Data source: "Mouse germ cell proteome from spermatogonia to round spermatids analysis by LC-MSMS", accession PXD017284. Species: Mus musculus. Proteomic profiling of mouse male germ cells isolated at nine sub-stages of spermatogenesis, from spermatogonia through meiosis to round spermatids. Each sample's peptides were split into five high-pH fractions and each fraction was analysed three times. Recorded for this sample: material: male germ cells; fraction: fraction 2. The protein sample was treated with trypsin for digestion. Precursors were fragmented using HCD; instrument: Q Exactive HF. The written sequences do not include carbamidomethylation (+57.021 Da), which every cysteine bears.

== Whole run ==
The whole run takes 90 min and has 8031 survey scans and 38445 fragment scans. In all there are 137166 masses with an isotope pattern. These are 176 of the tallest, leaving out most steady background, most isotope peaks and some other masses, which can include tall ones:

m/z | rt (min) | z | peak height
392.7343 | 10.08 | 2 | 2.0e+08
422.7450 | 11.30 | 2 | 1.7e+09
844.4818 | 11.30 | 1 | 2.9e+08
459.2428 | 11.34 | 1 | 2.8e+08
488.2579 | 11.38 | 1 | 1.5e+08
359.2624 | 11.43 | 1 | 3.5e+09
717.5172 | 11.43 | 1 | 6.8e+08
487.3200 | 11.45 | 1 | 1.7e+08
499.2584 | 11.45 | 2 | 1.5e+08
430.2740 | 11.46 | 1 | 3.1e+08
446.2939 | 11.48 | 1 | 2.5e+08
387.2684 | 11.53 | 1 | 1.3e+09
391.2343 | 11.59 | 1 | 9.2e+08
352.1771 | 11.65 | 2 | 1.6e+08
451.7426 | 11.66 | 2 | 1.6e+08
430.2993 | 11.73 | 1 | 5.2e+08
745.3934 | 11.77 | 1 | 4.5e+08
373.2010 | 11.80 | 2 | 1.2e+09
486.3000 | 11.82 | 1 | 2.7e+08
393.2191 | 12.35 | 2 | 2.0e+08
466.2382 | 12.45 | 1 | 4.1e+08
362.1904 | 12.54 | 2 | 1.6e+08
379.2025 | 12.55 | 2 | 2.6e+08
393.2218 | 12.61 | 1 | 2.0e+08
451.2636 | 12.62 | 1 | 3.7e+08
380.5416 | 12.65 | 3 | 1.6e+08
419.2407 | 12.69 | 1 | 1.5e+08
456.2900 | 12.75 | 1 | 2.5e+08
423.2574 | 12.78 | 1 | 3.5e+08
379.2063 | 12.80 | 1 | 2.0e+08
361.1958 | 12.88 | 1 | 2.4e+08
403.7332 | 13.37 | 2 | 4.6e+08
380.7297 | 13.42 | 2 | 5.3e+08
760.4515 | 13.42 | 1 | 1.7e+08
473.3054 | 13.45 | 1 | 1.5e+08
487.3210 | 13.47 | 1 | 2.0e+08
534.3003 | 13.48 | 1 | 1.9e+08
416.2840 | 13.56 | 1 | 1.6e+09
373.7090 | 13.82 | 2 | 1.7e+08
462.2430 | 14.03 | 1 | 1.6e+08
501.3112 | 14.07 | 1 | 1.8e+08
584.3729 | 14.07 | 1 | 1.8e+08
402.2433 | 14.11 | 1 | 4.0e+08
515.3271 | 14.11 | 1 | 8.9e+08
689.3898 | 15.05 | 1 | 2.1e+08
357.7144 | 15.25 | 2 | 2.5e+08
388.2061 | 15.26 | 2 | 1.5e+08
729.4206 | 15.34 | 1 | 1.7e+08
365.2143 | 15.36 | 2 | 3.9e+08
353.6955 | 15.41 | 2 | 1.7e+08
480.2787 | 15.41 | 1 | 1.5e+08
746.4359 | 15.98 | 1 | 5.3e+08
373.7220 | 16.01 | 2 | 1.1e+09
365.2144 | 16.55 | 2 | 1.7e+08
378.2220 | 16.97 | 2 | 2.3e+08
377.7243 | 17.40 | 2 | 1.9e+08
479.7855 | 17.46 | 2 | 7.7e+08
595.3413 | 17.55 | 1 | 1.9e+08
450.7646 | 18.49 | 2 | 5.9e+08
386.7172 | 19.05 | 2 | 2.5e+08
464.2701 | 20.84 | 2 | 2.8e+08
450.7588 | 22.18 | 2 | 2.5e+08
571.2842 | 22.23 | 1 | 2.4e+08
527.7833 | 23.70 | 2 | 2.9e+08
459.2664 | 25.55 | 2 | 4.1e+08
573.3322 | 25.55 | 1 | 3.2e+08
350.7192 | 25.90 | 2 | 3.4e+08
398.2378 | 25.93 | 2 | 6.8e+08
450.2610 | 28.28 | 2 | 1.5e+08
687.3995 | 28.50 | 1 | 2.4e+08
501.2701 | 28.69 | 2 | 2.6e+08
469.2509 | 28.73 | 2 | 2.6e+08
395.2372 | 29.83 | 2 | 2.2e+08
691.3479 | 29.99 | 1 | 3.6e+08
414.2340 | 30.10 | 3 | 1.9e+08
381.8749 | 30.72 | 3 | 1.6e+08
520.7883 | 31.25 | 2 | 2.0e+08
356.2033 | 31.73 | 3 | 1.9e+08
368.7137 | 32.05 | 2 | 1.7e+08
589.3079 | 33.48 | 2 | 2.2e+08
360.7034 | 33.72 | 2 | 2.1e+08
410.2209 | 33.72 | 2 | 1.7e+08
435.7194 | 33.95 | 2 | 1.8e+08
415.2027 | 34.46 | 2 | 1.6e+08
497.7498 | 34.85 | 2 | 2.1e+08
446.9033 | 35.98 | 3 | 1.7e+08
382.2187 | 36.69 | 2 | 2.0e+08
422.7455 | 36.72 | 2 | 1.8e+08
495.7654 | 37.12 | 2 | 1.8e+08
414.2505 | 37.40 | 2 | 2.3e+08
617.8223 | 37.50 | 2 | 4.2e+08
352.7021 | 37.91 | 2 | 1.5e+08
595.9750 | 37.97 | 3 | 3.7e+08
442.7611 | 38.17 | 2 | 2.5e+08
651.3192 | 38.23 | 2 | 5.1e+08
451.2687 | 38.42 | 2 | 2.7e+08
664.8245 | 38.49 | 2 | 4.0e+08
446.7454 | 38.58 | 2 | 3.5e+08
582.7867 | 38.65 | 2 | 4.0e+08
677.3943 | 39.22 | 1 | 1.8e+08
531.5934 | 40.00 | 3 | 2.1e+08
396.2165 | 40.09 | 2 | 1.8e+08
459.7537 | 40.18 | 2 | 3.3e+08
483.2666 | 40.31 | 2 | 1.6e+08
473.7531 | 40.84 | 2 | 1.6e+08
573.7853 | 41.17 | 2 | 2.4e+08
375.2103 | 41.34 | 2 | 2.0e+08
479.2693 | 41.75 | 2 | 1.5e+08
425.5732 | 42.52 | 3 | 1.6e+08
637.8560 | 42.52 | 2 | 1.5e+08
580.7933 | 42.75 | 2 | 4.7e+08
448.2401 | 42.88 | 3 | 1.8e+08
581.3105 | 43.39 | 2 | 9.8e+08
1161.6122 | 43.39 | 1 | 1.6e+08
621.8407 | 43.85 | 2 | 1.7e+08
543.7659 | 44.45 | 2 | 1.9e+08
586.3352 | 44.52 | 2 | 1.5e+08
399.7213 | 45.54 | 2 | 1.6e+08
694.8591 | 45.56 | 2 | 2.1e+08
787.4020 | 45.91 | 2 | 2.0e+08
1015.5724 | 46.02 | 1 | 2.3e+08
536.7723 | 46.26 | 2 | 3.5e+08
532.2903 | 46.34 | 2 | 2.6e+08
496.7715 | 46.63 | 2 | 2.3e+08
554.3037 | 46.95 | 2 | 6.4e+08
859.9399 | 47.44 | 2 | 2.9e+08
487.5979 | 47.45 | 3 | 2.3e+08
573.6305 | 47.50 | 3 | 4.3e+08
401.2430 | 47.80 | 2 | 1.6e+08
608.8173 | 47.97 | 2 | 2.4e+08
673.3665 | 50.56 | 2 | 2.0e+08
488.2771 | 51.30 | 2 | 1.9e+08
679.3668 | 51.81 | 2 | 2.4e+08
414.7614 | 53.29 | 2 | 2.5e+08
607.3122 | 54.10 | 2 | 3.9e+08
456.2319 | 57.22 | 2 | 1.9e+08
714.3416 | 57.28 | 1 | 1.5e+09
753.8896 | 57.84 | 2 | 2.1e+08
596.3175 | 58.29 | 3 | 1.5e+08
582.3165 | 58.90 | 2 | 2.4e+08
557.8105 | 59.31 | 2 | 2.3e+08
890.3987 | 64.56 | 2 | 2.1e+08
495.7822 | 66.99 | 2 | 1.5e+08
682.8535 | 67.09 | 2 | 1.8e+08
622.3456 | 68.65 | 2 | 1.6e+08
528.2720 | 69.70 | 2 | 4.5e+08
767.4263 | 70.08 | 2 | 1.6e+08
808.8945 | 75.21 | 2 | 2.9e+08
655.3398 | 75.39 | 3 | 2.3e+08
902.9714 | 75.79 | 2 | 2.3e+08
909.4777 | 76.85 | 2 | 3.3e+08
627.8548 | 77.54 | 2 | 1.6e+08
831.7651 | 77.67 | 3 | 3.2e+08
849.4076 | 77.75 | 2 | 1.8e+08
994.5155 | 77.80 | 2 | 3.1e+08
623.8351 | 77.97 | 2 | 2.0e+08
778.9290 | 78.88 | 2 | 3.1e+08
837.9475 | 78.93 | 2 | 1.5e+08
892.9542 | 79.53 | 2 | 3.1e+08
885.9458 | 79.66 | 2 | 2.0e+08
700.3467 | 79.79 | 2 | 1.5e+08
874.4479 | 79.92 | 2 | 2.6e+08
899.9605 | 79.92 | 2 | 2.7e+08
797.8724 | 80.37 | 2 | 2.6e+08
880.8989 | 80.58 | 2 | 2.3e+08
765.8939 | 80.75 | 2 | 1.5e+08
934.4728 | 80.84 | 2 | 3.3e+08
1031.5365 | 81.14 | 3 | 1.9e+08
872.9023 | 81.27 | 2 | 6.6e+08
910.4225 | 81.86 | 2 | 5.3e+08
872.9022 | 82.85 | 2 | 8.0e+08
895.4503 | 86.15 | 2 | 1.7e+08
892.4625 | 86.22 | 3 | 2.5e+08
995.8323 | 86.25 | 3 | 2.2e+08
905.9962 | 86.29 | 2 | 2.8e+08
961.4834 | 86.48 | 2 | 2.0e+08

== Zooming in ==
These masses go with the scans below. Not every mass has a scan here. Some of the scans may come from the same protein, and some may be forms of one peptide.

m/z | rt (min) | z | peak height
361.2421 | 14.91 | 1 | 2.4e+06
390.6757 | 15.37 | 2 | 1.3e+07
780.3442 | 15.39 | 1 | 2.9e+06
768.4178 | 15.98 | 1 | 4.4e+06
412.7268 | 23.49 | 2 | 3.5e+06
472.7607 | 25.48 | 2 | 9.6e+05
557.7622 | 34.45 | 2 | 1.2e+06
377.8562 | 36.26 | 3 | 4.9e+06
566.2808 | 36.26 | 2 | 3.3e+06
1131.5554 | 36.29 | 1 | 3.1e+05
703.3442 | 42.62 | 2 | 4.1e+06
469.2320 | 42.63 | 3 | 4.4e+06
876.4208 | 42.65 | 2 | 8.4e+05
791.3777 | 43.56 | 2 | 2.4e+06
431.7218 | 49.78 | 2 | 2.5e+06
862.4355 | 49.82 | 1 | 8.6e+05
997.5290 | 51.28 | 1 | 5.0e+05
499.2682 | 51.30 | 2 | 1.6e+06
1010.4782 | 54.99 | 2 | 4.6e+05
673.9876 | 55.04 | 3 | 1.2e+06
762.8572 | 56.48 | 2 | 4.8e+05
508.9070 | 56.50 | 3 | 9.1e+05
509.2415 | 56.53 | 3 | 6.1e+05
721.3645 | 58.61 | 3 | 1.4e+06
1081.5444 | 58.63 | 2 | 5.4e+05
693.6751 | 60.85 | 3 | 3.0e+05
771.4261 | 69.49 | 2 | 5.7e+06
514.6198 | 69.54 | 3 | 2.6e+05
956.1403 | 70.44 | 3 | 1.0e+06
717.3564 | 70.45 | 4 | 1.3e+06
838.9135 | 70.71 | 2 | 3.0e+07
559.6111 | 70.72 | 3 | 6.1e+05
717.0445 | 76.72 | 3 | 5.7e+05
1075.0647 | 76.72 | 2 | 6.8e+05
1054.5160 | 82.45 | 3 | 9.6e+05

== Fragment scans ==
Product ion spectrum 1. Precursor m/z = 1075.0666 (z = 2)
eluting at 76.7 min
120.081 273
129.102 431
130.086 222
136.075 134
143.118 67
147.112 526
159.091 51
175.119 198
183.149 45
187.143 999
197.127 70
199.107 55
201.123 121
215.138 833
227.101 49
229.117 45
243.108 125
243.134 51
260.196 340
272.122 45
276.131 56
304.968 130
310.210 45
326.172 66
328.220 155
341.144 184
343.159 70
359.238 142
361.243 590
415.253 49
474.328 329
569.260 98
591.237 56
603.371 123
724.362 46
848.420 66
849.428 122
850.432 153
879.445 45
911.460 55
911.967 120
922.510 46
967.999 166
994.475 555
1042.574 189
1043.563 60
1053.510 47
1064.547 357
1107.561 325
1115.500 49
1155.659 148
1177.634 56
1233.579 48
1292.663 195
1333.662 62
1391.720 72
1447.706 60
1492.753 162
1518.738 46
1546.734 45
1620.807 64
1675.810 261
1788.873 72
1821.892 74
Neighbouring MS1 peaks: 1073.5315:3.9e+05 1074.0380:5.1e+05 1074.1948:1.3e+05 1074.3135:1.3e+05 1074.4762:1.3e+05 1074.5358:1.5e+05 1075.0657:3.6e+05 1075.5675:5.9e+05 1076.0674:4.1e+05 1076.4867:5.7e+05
Suggested sequence: TILSNQTVDIPENVEITLK plus a sodium ion in place of a proton (+21.982 Da), site not determined, 90%
Marked peaks: a2 at 187.143; b2 at 215.138; y3 at 361.243; b9 at 994.475; y1 at 147.112; y1-H2O at 129.102; y2 at 260.196; y4 at 474.328; b10 at 1107.561; b15 at 1675.810; y1-NH3 at 130.086; y11 at 1292.663; y9 at 1042.574; int(PEN) at 341.144; y17 2+ at 967.999; b3 at 328.220; y10 at 1155.659; int(NQ) at 243.108; y5 at 603.371; int(LS) at 201.123; y16 2+ M+1 at 911.967; y16 at 1821.892; b16 at 1788.873; y12 at 1391.720; int(ENV) at 343.159; b2-H2O at 197.127; b12 at 1333.662; b13 at 1447.706; y16 2+ at 911.460; int(PE-CO) at 199.107; int(EI) at 243.134; b4 at 415.253; int(PE) at 227.101; int(VE) at 229.117; b3-H2O at 310.210

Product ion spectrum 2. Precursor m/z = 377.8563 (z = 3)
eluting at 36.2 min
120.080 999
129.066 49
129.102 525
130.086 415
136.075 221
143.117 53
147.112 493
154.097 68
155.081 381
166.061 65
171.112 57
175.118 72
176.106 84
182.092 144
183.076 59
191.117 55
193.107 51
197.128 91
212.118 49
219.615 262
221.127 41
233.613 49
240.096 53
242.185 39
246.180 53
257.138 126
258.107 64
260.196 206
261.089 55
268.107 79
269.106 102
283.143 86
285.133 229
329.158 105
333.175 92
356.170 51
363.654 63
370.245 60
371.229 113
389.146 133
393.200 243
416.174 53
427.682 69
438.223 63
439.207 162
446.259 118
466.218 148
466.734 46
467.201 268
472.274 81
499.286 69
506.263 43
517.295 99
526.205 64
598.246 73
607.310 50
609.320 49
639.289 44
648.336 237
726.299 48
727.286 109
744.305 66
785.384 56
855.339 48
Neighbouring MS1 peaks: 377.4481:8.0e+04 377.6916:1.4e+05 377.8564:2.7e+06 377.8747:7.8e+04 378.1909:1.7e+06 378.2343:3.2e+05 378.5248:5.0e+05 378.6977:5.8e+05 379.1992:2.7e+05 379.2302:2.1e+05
Suggested sequence: QAFHMEQLK, 99%
Marked peaks: imm(F) at 120.080; y1-H2O at 129.102; y1 at 147.112; y1-NH3 at 130.086; b4-NH3 at 467.201; y6 2+ at 393.200; y5 at 648.336; int(FH) at 285.133; y2 at 260.196; b4-H2O at 466.218; b2-H2O at 182.092; int(MEQ) at 389.146; int(FH-CO) at 257.138; y3-NH3 at 371.229; b6-NH3 at 727.286; b3-H2O at 329.158; int(HM) at 269.106; y4 at 517.295; b5-NH3 at 598.246; y4-H2O at 499.286; b7-H2O 2+ at 427.682; b6 at 744.305; int(EQ) at 258.107; int(HMEQ) at 526.205; b6-H2O 2+ at 363.654; y3-H2O at 370.245; b2-NH3 at 183.076; int(ME) at 261.089; int(FHM) at 416.174; int(EQ-H2O) at 240.096; int(AFH) at 356.170; b4-H2O 2+ at 233.613; b7-NH3 at 855.339; b6-H2O at 726.299; y7 2+ at 466.734; y2-H2O at 242.185

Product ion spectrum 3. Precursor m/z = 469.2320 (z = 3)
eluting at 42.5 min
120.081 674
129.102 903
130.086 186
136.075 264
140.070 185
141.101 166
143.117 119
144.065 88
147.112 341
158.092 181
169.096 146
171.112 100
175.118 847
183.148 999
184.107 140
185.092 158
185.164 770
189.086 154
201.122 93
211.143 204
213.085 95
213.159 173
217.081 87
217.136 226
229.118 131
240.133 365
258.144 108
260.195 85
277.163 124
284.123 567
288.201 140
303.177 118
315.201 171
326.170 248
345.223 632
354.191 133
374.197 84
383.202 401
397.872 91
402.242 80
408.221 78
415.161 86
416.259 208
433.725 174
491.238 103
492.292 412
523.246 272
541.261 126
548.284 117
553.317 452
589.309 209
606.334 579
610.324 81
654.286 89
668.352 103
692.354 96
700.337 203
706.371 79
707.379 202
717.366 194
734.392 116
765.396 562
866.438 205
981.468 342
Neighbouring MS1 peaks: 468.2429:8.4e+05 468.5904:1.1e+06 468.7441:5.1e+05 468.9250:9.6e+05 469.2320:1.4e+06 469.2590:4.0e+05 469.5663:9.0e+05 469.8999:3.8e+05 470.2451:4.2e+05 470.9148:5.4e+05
Suggested sequence: EKPADMQNFGLR, 99%
Marked peaks: y1 at 175.118; imm(F) at 120.081; y3 at 345.223; y5 at 606.334; int(PAD) at 284.123; y4 at 492.292; b2-H2O at 240.133; b5-H2O at 523.246; y5-NH3 at 589.309; y6-NH3 at 717.366; y1-NH3 at 158.092; b3-H2O 2+ at 169.096; y2 at 288.201; b5 at 541.261; y6 at 734.392; b2 at 258.144; b6-H2O at 654.286; int(PADM) at 415.161; b4-H2O at 408.221
Probably mixed in: LVPIDTPDHLQR/3 at m/z 468.59, with b2 at 213.159; y2 at 303.177; y3 at 416.259; y4 at 553.317; y6 at 765.396; y8 at 981.468

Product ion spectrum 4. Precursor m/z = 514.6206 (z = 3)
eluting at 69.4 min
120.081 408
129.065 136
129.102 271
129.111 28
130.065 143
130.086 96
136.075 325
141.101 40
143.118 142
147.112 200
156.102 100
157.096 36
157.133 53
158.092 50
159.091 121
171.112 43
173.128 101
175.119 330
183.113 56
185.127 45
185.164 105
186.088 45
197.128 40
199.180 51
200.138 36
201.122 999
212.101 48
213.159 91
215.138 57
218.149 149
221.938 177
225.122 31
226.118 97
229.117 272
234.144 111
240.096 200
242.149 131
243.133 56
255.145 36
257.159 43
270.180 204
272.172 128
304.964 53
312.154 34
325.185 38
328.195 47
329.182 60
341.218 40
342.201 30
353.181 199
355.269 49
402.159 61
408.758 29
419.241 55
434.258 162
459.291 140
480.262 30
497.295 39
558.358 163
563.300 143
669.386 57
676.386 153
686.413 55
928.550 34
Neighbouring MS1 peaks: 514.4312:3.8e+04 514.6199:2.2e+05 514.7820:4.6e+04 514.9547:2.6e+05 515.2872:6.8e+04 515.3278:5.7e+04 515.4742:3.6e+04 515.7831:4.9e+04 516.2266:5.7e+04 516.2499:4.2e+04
Suggested sequence: DIISGQELQVLQAK, 99%
Marked peaks: a2 at 201.122; b2 at 229.117; y1-H2O at 129.102; y1 at 147.112; y5 at 558.358; y2 at 218.149; y4 at 459.291; y1-NH3 at 130.086; int(SGQE) at 402.159; y3-NH3 at 329.182; y6-NH3 at 669.386; y6 at 686.413; y3-H2O at 328.195; int(LQV) at 341.218; y2-H2O at 200.138; y8 at 928.550; b3 at 342.201

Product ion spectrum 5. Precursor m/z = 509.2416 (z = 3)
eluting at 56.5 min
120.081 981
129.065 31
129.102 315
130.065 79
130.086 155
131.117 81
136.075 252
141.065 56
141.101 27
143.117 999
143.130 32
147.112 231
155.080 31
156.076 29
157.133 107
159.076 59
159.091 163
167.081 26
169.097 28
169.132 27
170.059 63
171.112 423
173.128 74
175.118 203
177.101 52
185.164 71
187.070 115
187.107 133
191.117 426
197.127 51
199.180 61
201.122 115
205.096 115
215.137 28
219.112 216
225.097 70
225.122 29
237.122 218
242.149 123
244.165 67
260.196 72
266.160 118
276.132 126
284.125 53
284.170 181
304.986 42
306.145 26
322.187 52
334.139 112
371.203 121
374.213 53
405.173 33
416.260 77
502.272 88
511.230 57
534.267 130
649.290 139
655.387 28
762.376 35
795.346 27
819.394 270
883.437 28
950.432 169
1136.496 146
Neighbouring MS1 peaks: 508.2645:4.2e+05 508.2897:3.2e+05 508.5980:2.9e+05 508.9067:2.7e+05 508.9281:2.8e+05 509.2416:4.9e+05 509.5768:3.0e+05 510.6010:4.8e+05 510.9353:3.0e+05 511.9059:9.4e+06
Suggested sequence: AVAFGEMGLDYSHK via the M+1 peak, 99%
Marked peaks: a2 at 143.117; imm(F) at 120.081; int(AF-CO) at 191.117; b2 at 171.112; y1-H2O at 129.102; y7 at 819.394; imm(Y) at 136.075; y1 at 147.112; int(AF) at 219.112; y2 at 284.170; y8 at 950.432; y1-NH3 at 130.086; y10 at 1136.496; y5 at 649.290; y4 at 534.267; int(AFG) at 276.132; b3 at 242.149; y3 at 371.203; y2-H2O at 266.160; int(GE) at 187.070; int(FG) at 205.096; int(FGE) at 334.139; int(SH) at 225.097; int(GE-CO) at 159.076; y3-H2O 2+ at 177.101; y6 at 762.376; int(AFGE) at 405.173

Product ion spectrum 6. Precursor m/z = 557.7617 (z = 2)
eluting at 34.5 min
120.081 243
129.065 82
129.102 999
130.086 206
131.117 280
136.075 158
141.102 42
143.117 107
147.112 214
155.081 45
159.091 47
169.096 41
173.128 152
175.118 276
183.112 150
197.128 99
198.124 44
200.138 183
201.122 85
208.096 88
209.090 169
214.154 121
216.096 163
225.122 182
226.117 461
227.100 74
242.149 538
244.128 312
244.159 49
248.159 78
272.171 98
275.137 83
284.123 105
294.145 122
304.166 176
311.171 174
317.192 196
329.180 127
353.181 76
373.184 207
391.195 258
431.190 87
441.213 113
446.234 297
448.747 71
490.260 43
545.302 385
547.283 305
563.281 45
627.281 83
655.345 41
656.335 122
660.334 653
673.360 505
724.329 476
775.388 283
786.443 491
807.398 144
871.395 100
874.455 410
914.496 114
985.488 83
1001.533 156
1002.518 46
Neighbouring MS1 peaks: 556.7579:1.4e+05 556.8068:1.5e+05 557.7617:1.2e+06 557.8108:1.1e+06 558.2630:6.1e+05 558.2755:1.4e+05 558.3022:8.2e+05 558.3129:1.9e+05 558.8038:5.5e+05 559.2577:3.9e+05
Suggested sequence: DKFPGEFM(ox)K, 99%
Marked peaks: y1-H2O at 129.102; y6-CH4SO at 660.334; y6 at 724.329; b2-H2O at 226.117; b2 at 244.128; b3 at 391.195; imm(F) at 120.081; y1 at 147.112; b3-H2O at 373.184; y1-NH3 at 130.086; y7-CH4SO at 807.398; y2 at 294.145; y3 at 441.213; int(PGE) at 284.123; y7 at 871.395; int(FPGE) at 431.190; y5 at 627.281; b2-NH3 at 227.100; y5-CH4SO at 563.281
Probably mixed in: LSQLQVEAAR/2 at m/z 557.81, with y1 at 175.118; b2 at 201.122; y3 at 317.192; b3 at 329.180; y4 at 446.234; y5 at 545.302; y6 at 673.360; y7 at 786.443; y8 at 914.496; y9 at 1001.533

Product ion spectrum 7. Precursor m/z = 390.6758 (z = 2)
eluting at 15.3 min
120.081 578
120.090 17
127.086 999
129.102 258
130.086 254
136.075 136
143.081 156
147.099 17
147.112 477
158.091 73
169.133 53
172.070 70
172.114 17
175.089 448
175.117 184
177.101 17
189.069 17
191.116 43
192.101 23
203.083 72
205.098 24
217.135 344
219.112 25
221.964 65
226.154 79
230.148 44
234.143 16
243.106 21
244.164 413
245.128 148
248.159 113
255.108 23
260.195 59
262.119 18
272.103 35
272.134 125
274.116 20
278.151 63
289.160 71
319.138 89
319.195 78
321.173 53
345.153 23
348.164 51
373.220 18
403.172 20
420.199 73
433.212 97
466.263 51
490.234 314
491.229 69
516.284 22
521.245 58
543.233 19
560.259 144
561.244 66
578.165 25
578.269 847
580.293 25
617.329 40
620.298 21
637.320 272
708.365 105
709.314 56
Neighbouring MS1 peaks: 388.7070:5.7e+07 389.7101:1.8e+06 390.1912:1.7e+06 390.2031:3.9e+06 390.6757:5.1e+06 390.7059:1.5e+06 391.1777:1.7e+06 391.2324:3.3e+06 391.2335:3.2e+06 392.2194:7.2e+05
Suggested sequence: AMGTMNR, 99%
Marked peaks: y5 at 578.269; a2 at 175.089; y1 at 175.117; y5-H2O at 560.259; y2-NH3 at 272.134; y3 at 420.199; y1-NH3 at 158.091; b2 at 203.083; y2 at 289.160; y5-NH3 at 561.244; y4 at 521.245; y6 at 709.314; y3-NH3 at 403.172

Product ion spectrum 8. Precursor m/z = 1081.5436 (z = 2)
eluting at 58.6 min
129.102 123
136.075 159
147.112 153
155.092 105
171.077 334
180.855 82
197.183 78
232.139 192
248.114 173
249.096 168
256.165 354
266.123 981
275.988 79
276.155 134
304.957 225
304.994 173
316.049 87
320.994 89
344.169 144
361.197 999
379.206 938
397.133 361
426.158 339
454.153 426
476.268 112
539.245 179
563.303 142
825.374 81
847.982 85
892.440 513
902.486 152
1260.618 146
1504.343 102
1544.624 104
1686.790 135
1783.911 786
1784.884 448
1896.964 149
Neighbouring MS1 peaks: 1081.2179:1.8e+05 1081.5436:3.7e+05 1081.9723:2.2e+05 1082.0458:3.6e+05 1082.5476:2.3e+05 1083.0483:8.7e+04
Suggested sequence: HQLPPLQTNACPELSSLEK, 90%
Marked peaks: b3-H2O at 361.197; b2 at 266.123; b3 at 379.206; y16 at 1783.911; y16 2+ at 892.440; b2-H2O at 248.114; b2-NH3 at 249.096; y1 at 147.112; y8 at 902.486; y17 at 1896.964; b11 at 1260.618; y5 at 563.303; y2 at 276.155; y1-H2O at 129.102; b4 at 476.268

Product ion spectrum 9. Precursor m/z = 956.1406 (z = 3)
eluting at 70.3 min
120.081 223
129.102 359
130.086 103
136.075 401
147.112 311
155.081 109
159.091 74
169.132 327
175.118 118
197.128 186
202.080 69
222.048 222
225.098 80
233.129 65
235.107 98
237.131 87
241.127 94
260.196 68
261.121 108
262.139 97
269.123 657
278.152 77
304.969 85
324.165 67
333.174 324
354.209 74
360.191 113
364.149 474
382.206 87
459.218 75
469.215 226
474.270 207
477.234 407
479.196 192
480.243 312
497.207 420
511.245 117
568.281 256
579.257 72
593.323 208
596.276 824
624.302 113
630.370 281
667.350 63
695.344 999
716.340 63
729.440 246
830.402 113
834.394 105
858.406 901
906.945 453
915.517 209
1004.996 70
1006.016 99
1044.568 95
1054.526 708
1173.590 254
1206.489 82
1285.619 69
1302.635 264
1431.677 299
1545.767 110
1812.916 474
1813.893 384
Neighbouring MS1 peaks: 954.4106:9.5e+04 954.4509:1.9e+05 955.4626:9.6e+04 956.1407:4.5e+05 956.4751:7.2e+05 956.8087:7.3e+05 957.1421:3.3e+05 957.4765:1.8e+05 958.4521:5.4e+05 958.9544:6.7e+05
Suggested sequence: SNASHVVYPVPGNLEEEEWVRPVMK, 99%
Marked peaks: b7 at 695.344; b8 at 858.406; b6 at 596.276; b10 at 1054.526; int(PGN) at 269.123; y15 2+ at 906.945; b5 at 497.207; imm(Y) at 136.075; y1-H2O at 129.102; int(PV-CO) at 169.132; y1 at 147.112; y11 at 1431.677; y5 at 630.370; y10 at 1302.635; a6 at 568.281; y9 at 1173.590; y6 at 729.440; a5 at 469.215; y7 at 915.517; y4 at 474.270; b5-H2O at 479.196; int(PV) at 197.128; int(PGNLE) at 511.245; y3-NH3 at 360.191; int(PG) at 155.081; y2-NH3 at 261.121; y1-NH3 at 130.086; y8 at 1044.568; int(HV) at 237.131; int(PGNL) at 382.206; int(SH) at 225.098; y2 at 278.152; imm(W) at 159.091; b6-NH3 at 579.257; y17 2+ at 1004.996; b2 at 202.080; y10-NH3 at 1285.619; int(SHV) at 324.165; a7 at 667.350; y11 2+ at 716.340

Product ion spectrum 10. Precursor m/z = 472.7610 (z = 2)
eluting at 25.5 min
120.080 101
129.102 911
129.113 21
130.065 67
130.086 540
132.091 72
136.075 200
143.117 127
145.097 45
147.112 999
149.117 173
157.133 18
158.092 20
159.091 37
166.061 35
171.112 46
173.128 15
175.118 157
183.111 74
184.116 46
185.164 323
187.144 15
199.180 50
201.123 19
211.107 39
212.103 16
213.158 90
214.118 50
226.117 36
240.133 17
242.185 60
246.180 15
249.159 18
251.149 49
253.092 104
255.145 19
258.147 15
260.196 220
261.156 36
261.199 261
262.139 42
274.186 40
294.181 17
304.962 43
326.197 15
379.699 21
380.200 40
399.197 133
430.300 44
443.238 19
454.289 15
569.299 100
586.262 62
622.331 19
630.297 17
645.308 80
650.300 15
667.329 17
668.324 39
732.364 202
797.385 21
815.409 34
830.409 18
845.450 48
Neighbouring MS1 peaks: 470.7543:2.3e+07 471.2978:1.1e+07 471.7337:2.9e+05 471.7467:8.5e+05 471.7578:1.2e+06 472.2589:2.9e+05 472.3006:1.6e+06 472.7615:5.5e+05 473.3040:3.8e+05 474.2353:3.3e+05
Suggested sequence: VLYGIHDK, 99%
Marked peaks: y1 at 147.112; y1-H2O at 129.102; y1-NH3 at 130.086; a2 at 185.164; y6 at 732.364; imm(Y) at 136.075; y3 at 399.197; int(GI-CO) at 143.117; int(HD) at 253.092; y5 at 569.299; b2 at 213.158; int(IH) at 251.149; y7 at 845.450; int(GI) at 171.112; y2 at 262.139

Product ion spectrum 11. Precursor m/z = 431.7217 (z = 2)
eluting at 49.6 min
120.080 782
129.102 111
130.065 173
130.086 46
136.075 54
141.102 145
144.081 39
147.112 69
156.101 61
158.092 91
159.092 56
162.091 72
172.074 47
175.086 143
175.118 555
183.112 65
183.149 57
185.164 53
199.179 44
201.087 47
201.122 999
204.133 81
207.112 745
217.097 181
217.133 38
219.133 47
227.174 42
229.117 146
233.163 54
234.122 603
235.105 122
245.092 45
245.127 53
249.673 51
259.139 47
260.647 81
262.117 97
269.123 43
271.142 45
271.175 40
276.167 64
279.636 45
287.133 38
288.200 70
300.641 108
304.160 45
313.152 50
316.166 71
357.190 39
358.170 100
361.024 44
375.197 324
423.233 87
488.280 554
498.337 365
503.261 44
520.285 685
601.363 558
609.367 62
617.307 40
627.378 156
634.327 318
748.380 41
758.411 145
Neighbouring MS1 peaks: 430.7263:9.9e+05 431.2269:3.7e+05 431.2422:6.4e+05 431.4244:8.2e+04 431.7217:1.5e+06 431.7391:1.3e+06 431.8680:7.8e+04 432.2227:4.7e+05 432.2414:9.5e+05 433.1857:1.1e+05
Suggested sequence: DLNPFTR, 99%
Marked peaks: a2 at 201.122; imm(F) at 120.080; y4 at 520.285; y1 at 175.118; y5 at 634.327; b2 at 229.117; y1-NH3 at 158.092; y3 at 423.233; y4 2+ at 260.647; y2 at 276.167; y2-NH3 at 259.139; y4-NH3 at 503.261; y5-NH3 at 617.307

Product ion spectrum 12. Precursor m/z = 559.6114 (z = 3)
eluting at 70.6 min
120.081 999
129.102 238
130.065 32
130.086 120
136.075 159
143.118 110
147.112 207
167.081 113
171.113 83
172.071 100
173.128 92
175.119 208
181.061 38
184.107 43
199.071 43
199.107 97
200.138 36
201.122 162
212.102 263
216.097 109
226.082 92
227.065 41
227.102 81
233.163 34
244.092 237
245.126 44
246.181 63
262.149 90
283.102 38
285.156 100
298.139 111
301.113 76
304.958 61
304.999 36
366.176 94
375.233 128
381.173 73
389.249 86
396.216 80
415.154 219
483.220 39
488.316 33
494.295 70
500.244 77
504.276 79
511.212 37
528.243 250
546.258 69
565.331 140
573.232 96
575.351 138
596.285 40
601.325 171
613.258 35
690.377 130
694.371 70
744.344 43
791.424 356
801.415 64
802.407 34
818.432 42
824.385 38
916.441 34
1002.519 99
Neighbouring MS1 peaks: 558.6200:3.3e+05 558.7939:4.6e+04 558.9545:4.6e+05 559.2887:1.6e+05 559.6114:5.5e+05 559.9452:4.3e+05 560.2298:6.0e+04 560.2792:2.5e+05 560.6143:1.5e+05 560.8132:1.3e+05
Suggested sequence: NEGNIFPNPEATFVK, 99%
Marked peaks: imm(F) at 120.081; y7 at 791.424; int(PN) at 212.102; b5 at 528.243; y1-H2O at 129.102; b2 at 244.092; b4 at 415.154; y1 at 147.112; y5 at 565.331; y1-NH3 at 130.086; int(PEA) at 298.139; a2 at 216.097; int(GNI) at 285.156; int(GN) at 172.071; y9 at 1002.519; b2-H2O at 226.082; int(PE) at 227.102; y7 2+ at 396.216; a5 at 500.244; b3 at 301.113; y4 at 494.295; y6 at 694.371; y2 at 246.181; int(FP) at 245.126; int(PN-CO) at 184.107; b2-NH3 at 227.065; b3-H2O at 283.102; b5-NH3 at 511.212
Probably mixed in: TPMENIGLQDSLLSR/3 at m/z 558.62, with y1 at 175.119; b2 at 199.107; y2 at 262.149; y3 at 375.233; y4 at 488.316; b5 at 573.232; y5 at 575.351; y6 at 690.377; y7 at 818.432

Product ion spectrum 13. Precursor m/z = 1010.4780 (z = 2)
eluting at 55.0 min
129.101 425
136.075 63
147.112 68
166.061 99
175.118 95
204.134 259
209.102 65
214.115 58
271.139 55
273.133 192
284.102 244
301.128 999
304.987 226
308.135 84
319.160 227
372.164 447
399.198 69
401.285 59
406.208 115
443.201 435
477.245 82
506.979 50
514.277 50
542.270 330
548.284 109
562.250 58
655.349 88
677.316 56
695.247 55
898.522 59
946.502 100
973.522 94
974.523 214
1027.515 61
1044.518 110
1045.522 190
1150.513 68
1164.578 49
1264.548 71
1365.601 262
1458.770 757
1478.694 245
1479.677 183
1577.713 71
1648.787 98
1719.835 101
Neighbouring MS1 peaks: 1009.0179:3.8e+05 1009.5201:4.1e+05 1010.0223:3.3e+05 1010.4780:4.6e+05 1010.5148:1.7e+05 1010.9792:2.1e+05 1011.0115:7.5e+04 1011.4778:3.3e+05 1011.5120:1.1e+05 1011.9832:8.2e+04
Suggested sequence: YHAAVLTNSAEWEAACVK, 99%
Marked peaks: b2 at 301.128; b3 at 372.164; b4 at 443.201; y1-H2O at 129.101; b5 at 542.270; y12 at 1365.601; y13 at 1478.694; a2 at 273.133; y3 at 406.208; y5 at 548.284; y16 at 1719.835; y15 at 1648.787; b6 at 655.349; y4 at 477.245; y11 at 1264.548; y1 at 147.112; y10 at 1150.513; int(HA) at 209.102; imm(Y) at 136.075; y6 at 677.316; a5 at 514.277

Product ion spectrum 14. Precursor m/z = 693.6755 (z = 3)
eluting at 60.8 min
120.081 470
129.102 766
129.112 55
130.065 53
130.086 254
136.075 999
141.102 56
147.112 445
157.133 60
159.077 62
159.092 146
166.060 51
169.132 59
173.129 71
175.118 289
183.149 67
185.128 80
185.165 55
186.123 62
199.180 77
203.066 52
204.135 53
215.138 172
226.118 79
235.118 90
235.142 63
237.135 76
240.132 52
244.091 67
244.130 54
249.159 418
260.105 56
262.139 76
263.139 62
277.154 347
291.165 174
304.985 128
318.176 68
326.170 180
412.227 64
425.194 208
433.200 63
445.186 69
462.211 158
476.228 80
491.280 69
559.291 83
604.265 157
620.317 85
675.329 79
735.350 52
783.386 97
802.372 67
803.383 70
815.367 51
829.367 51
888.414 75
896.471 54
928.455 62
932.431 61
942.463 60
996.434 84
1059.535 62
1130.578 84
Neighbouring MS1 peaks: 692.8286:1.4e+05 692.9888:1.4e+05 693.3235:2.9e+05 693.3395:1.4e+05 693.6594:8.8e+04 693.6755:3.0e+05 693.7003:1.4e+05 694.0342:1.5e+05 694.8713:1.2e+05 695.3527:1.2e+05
Suggested sequence: KNEPEHNVAYLYESLSGK via the M+1 peak, 99%
Marked peaks: imm(Y) at 136.075; y1-H2O at 129.102; y1 at 147.112; y1-NH3 at 130.086; b7 2+ at 425.194; y3 at 291.165; y7 at 783.386; y6 at 620.317; y10 at 1130.578; b2-NH3 at 226.118; y5 at 491.280; y2-H2O at 186.123; y9 at 1059.535; y8 at 896.471; y2 at 204.135; b14-NH3 2+ at 829.367

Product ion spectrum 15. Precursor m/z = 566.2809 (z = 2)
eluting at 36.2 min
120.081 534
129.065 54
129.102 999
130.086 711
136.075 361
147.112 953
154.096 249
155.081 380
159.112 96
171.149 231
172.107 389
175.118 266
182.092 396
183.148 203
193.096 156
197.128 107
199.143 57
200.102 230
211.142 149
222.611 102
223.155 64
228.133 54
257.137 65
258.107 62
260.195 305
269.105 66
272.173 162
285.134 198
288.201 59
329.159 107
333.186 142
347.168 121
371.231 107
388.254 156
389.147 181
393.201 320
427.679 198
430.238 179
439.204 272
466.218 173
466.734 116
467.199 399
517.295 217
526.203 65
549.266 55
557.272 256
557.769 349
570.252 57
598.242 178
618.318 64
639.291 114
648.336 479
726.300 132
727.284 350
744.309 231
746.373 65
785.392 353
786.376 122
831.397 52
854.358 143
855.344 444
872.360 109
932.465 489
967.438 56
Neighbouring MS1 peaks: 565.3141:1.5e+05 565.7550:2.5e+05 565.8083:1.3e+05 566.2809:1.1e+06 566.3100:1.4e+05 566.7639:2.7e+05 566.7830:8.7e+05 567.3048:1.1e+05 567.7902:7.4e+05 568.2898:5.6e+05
The same neutral mass as scan 2, at another charge and at about the same time. The peaks in common include that scan's b6, y1, y2, y4, y5, y6 2+ and y7 2+.
Suggested sequence: QAFHMEQLK, 99%
Marked peaks: y1-H2O at 129.102; y1 at 147.112; y1-NH3 at 130.086; imm(F) at 120.081; y7 at 932.465; y5 at 648.336; b7-NH3 at 855.344; b4-NH3 at 467.199; b2-H2O at 182.092; a2 at 172.107; y6 at 785.392; b6-NH3 at 727.284; parent-NH3 2+ at 557.769; y6 2+ at 393.201; y2 at 260.195; parent-H2O 2+ at 557.272; b6 at 744.309; b2 at 200.102; y4 at 517.295; b7-H2O 2+ at 427.679; int(FH) at 285.134; int(MEQ) at 389.147; b5-NH3 at 598.242; b4-H2O at 466.218; y3 at 388.254; b7-H2O at 854.358; b6-H2O at 726.300; b3 at 347.168; y7 2+ at 466.734; b7 at 872.360; b3-H2O at 329.159; y3-NH3 at 371.231; int(HM) at 269.105; int(HMEQ) at 526.203; int(FH-CO) at 257.137; int(EQ) at 258.107; b8-H2O at 967.438

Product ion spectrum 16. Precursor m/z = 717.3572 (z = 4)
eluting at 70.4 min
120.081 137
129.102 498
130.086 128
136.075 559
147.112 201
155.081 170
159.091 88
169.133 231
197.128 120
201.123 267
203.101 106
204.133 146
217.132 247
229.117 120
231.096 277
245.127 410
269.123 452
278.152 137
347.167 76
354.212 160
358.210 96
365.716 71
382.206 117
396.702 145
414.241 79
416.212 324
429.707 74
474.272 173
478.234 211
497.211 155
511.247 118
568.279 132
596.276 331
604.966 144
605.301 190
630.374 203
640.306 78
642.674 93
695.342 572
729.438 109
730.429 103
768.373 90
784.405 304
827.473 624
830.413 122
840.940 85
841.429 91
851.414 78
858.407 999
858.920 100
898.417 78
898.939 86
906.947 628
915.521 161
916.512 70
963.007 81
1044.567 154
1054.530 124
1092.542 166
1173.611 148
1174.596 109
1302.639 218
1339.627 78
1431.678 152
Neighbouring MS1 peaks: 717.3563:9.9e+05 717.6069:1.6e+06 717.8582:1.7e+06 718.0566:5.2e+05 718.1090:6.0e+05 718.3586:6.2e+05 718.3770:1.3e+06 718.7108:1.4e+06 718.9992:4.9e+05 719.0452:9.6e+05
Same neutral mass as scan 9, at another charge and at about the same time. The peaks in common include scan 9's y5, y6, y7, y8, y9, y10, y11 and y15 2+.
Suggested sequence: SNASHVVYPVPGNLEEEEWVRPVMK, 99%
Marked peaks: b8 at 858.407; y15 2+ at 906.947; b7 at 695.342; imm(Y) at 136.075; y1-H2O at 129.102; int(PGN) at 269.123; b6 at 596.276; int(PV-CO) at 169.133; y10 at 1302.639; b9 2+ at 478.234; y5 at 630.374; y1 at 147.112; y15 3+ M+1 at 605.301; y4 at 474.272; int(PG) at 155.081; y7 at 915.521; b5 at 497.211; y8 at 1044.567; y11 at 1431.678; y9 at 1173.611; y15 3+ at 604.966; y2 at 278.152; a6 at 568.279; y1-NH3 at 130.086; b10 at 1054.530; a8 at 830.413; int(PV) at 197.128; int(PGNLE) at 511.247; int(PGNL) at 382.206; y6 at 729.438; imm(W) at 159.091; b8 2+ at 429.707

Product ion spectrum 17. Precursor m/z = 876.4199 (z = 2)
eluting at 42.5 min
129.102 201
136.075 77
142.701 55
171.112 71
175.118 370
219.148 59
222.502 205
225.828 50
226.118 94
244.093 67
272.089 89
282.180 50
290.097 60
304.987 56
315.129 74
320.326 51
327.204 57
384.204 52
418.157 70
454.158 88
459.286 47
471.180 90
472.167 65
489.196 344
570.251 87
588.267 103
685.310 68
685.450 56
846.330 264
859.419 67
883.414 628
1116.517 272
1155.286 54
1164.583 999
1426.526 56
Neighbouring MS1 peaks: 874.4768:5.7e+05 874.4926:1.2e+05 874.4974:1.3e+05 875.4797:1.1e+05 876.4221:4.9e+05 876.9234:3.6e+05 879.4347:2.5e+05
Suggested sequence: SSDQAVPAIPTSNSYSK, 90%
Marked peaks: y11 at 1164.583; y8 at 883.414; b5 at 489.196; y1-H2O at 129.102; b6 at 588.267; b5-H2O at 471.180; b3-H2O at 272.089; b6-H2O at 570.251; imm(Y) at 136.075; int(DQA) at 315.129; int(AV) at 171.112; b4 at 418.157; b7 at 685.310; int(DQ) at 244.093; b5-NH3 at 472.167; b3 at 290.097; int(PAI) at 282.180

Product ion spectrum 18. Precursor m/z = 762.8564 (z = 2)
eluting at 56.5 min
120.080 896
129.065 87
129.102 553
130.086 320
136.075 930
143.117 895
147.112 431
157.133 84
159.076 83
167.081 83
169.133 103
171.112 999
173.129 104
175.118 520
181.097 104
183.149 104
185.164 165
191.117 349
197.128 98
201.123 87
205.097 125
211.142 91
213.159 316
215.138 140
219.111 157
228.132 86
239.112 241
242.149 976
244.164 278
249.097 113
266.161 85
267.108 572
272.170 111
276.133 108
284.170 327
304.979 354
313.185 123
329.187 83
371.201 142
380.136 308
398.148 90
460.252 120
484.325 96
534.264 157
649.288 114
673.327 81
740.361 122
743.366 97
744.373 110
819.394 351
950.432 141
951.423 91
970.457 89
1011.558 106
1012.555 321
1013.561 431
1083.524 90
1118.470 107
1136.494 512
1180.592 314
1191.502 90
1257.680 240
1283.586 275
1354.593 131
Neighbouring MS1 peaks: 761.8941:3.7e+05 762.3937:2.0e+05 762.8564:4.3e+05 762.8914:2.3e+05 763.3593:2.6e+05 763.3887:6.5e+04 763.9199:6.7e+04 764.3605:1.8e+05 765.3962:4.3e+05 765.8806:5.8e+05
Suggested sequence: AVAFGEMGLDYSHK, 99%
Marked peaks: b2 at 171.112; b3 at 242.149; imm(Y) at 136.075; imm(F) at 120.080; a2 at 143.117; y1-H2O at 129.102; y10 at 1136.494; y1 at 147.112; y7 at 819.394; int(AF-CO) at 191.117; y2 at 284.170; y1-NH3 at 130.086; y4 at 534.264; int(AF) at 219.111; y3 at 371.201; y8 at 950.432; y12 at 1354.593; int(FG) at 205.097; y5 at 649.288; y6-H2O at 744.373; int(AFG) at 276.133; y10-H2O at 1118.470; y2-H2O at 266.161

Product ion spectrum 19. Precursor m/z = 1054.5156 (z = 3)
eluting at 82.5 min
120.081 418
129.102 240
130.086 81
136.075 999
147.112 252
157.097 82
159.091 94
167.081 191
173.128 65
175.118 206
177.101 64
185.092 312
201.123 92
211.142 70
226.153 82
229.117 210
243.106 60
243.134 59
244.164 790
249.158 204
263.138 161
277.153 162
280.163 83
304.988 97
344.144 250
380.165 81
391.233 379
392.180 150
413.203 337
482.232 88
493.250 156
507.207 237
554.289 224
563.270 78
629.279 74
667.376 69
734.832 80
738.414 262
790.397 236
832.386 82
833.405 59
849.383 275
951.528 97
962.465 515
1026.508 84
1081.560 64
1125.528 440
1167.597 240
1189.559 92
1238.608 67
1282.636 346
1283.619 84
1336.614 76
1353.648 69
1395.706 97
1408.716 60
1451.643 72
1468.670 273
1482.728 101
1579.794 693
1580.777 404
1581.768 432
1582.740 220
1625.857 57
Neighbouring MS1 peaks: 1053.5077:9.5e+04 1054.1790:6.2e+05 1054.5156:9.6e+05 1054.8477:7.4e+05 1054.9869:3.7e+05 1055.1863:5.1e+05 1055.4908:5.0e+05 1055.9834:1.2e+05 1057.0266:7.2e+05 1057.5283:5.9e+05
Suggested sequence: NQHLGPSDIYLDDLPSLDSENVALYFPK via the M+1 peak, 99%
Marked peaks: imm(Y) at 136.075; y2 at 244.164; y14 at 1579.794; b9 at 962.465; b10 at 1125.528; b14 at 1581.768; imm(F) at 120.081; parent 2+ at 1580.777; y3 at 391.233; y11 at 1282.636; int(PSDI) at 413.203; int(PS) at 185.092; b8 at 849.383; b13 at 1468.670; y6 at 738.414; y1 at 147.112; int(LDD) at 344.144; y1-H2O at 129.102; y10 at 1167.597; int(YLDD) at 507.207; y14 2+ at 790.397; y4 at 554.289; int(DI) at 229.117; int(IY-CO) at 249.158; int(PS-H2O) at 167.081; int(IY) at 277.153; b4 at 493.250; int(DIY) at 392.180; y13 at 1482.728; y8 at 951.528; y12 at 1395.706; int(SL) at 201.123; int(PS-CO) at 157.097; y2-H2O at 226.153; b3 at 380.165; y1-NH3 at 130.086; b13 2+ at 734.832; b10 2+ at 563.270; b12-NH3 at 1336.614; int(PSLDSE) at 629.279; b13-NH3 at 1451.643; int(LP) at 211.142; y5 at 667.376; b12 at 1353.648; b11 at 1238.608; int(SL-CO) at 173.128; b2 at 243.106

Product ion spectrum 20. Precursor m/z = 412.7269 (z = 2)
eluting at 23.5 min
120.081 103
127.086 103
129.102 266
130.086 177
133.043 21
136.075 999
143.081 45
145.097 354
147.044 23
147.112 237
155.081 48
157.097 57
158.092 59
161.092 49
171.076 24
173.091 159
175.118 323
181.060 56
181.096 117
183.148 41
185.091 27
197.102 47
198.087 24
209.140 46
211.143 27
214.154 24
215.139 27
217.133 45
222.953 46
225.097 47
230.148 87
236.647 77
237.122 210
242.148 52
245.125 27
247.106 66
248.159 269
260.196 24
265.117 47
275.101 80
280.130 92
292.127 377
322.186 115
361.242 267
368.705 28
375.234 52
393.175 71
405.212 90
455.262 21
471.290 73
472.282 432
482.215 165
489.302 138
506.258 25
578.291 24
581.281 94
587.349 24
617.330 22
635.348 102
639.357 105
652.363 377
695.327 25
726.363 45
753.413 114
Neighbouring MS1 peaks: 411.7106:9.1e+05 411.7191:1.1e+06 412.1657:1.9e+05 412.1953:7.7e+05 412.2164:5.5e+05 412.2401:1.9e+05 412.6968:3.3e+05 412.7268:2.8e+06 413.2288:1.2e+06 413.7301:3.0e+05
Suggested sequence: ATYQLTK, 99%
Marked peaks: imm(Y) at 136.075; int(YQ) at 292.127; y5 at 652.363; a2 at 145.097; y2 at 248.159; y3 at 361.242; y1-H2O at 129.102; y1 at 147.112; int(TY-CO) at 237.122; y1-NH3 at 130.086; b2 at 173.091; y4 at 489.302; y6 at 753.413; int(YQL) at 405.212; y2-H2O at 230.148; y4-H2O at 471.290; int(TYQ) at 393.175; int(TY-H2O) at 247.106; int(QL) at 242.148; b2-H2O at 155.081; int(TY) at 265.117; int(LT) at 215.139; int(TYQL) at 506.258; int(QL-CO) at 214.154

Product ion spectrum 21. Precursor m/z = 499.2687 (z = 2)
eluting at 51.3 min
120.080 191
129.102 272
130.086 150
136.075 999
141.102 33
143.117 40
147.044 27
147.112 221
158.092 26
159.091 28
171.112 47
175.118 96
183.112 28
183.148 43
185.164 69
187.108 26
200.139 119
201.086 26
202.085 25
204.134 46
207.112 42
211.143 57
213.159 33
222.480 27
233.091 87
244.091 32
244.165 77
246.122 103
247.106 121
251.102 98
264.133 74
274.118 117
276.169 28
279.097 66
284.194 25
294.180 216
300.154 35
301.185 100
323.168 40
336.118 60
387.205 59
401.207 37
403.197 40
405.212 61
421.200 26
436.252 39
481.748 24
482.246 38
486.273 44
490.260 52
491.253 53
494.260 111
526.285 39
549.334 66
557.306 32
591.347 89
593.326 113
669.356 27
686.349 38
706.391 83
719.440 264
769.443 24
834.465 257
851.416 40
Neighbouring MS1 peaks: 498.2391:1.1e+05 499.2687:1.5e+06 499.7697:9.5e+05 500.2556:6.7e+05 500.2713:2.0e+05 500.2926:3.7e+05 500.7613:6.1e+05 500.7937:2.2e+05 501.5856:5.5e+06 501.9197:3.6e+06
Suggested sequence: QYIVAEFK, 98%
Marked peaks: imm(Y) at 136.075; y1-H2O at 129.102; y1 at 147.112; y2 at 294.180; imm(F) at 120.080; y1-NH3 at 130.086; b2-H2O at 274.118; y5 at 593.326; y4 at 494.260; a2 at 264.133; int(IV-CO) at 185.164; b3 at 405.212; b3-H2O at 387.205; parent-H2O 2+ at 490.260; int(VA) at 171.112; b4-H2O at 486.273; int(VA-CO) at 143.117; b6-H2O at 686.349; int(VAE) at 300.154; int(IV) at 213.159; b5-H2O at 557.306; y2-H2O at 276.169; int(AE) at 201.086; int(IVA) at 284.194

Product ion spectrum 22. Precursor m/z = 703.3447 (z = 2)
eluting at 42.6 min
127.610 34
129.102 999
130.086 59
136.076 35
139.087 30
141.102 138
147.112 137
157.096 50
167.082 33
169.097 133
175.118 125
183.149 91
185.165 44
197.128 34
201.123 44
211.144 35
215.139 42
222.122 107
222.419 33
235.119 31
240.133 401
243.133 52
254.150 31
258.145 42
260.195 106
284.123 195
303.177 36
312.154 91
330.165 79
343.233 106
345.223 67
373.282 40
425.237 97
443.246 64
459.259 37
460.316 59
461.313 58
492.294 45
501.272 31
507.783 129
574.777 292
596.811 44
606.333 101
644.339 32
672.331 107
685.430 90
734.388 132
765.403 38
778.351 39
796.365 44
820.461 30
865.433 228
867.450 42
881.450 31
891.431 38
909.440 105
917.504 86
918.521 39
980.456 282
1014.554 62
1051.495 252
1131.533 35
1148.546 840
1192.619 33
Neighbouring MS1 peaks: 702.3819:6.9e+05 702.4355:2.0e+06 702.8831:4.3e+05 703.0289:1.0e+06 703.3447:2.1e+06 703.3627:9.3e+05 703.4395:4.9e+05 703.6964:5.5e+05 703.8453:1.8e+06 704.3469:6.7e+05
The same neutral mass as scan 3, at another charge and at about the same time. Recurring here: scan 3's b2, y1, y3, y4, y5 and y6.
Suggested sequence: EKPADMQNFGLR, 99%
Marked peaks: y10 at 1148.546; b2-H2O at 240.133; y10 2+ at 574.777; y8 at 980.456; y9 at 1051.495; y7 at 865.433; int(PAD) at 284.123; int(PA-CO) at 141.102; int(PA) at 169.097; y6 at 734.388; y1 at 175.118; y5 at 606.333; y3 at 345.223; y4 at 492.294; b2 at 258.145

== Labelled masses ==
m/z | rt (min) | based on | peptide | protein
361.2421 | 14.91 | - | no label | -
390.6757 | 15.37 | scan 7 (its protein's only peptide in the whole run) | AMGTMNR | Chmp2a (rests on one peptide)
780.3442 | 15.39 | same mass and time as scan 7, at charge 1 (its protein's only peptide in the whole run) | AMGTMNR | Chmp2a (rests on one peptide)
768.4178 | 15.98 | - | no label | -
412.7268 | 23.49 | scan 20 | ATYQLTK | Vars2
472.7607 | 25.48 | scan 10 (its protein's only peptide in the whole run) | VLYGIHDK | Aim2 (rests on one peptide)
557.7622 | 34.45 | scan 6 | DKFPGEFM(ox)K | Supt16h
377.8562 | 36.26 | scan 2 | QAFHMEQLK | Smarcc2
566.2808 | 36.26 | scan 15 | QAFHMEQLK | Smarcc2
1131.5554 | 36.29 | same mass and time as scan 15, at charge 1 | QAFHMEQLK | Smarcc2
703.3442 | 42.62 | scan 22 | EKPADMQNFGLR | Smarcc2
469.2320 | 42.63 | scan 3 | EKPADMQNFGLR | Smarcc2
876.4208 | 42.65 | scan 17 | SSDQAVPAIPTSNSYSK | Mark2
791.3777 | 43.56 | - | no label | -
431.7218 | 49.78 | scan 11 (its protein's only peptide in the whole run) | DLNPFTR | Yrdc (rests on one peptide)
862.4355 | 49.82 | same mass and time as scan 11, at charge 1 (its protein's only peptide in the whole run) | DLNPFTR | Yrdc (rests on one peptide)
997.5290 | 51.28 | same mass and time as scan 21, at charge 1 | QYIVAEFK | Trim26
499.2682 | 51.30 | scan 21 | QYIVAEFK | Trim26
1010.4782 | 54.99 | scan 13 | YHAAVLTNSAEWEAACVK | Npepl1
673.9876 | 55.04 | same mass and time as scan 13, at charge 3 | YHAAVLTNSAEWEAACVK | Npepl1
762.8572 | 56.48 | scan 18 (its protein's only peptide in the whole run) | AVAFGEMGLDYSHK | Tatdn2 (rests on one peptide)
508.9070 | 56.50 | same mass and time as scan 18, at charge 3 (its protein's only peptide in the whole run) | AVAFGEMGLDYSHK | Tatdn2 (rests on one peptide)
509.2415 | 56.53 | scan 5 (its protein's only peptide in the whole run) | AVAFGEMGLDYSHK via the M+1 peak | Tatdn2 (rests on one peptide)
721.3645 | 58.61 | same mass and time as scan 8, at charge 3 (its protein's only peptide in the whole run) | HQLPPLQTNACPELSSLEK | Hexim1 (rests on one peptide)
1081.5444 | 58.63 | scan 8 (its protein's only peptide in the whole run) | HQLPPLQTNACPELSSLEK | Hexim1 (rests on one peptide)
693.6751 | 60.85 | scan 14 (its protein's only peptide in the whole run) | KNEPEHNVAYLYESLSGK via the M+1 peak | Chfr (rests on one peptide)
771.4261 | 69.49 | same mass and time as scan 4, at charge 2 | DIISGQELQVLQAK | Vars2
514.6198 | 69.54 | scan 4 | DIISGQELQVLQAK | Vars2
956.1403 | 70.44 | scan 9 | SNASHVVYPVPGNLEEEEWVRPVMK | Smarcc2
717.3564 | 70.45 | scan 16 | SNASHVVYPVPGNLEEEEWVRPVMK | Smarcc2
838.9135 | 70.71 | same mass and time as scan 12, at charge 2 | NEGNIFPNPEATFVK | Supt16h
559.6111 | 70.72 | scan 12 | NEGNIFPNPEATFVK | Supt16h
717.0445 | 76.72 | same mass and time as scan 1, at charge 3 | TILSNQTVDIPENVEITLK with a sodium ion in place of a proton (+21.982 Da) (unlocalised) | Rpl9
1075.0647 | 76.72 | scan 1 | TILSNQTVDIPENVEITLK + a sodium ion in place of a proton (+21.982 Da) (site open) | Rpl9
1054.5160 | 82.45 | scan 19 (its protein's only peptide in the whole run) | NQHLGPSDIYLDDLPSLDSENVALYFPK via the M+1 peak | Lpin3 (rests on one peptide)

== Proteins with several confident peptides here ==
- Scans 2, 3, 9, 15, 16 and 22: 3 peptides of SWI/SNF complex subunit SMARCC2 (Smarcc2, Q6PDG5). These scans cover residues 172-196, 567-578 and 932-940 of its 1213 residues.
- Scans 4 and 20: 2 peptides of Valine--tRNA ligase, mitochondrial (Vars2, Q3U2A8). These scans cover residues 672-685 and 919-925 of its 1060 residues.
- Scans 6 and 12: 2 peptides of FACT complex subunit SPT16 (Supt16h, Q920B9). These scans cover residues 140-148 and 582-596 of its 1047 residues.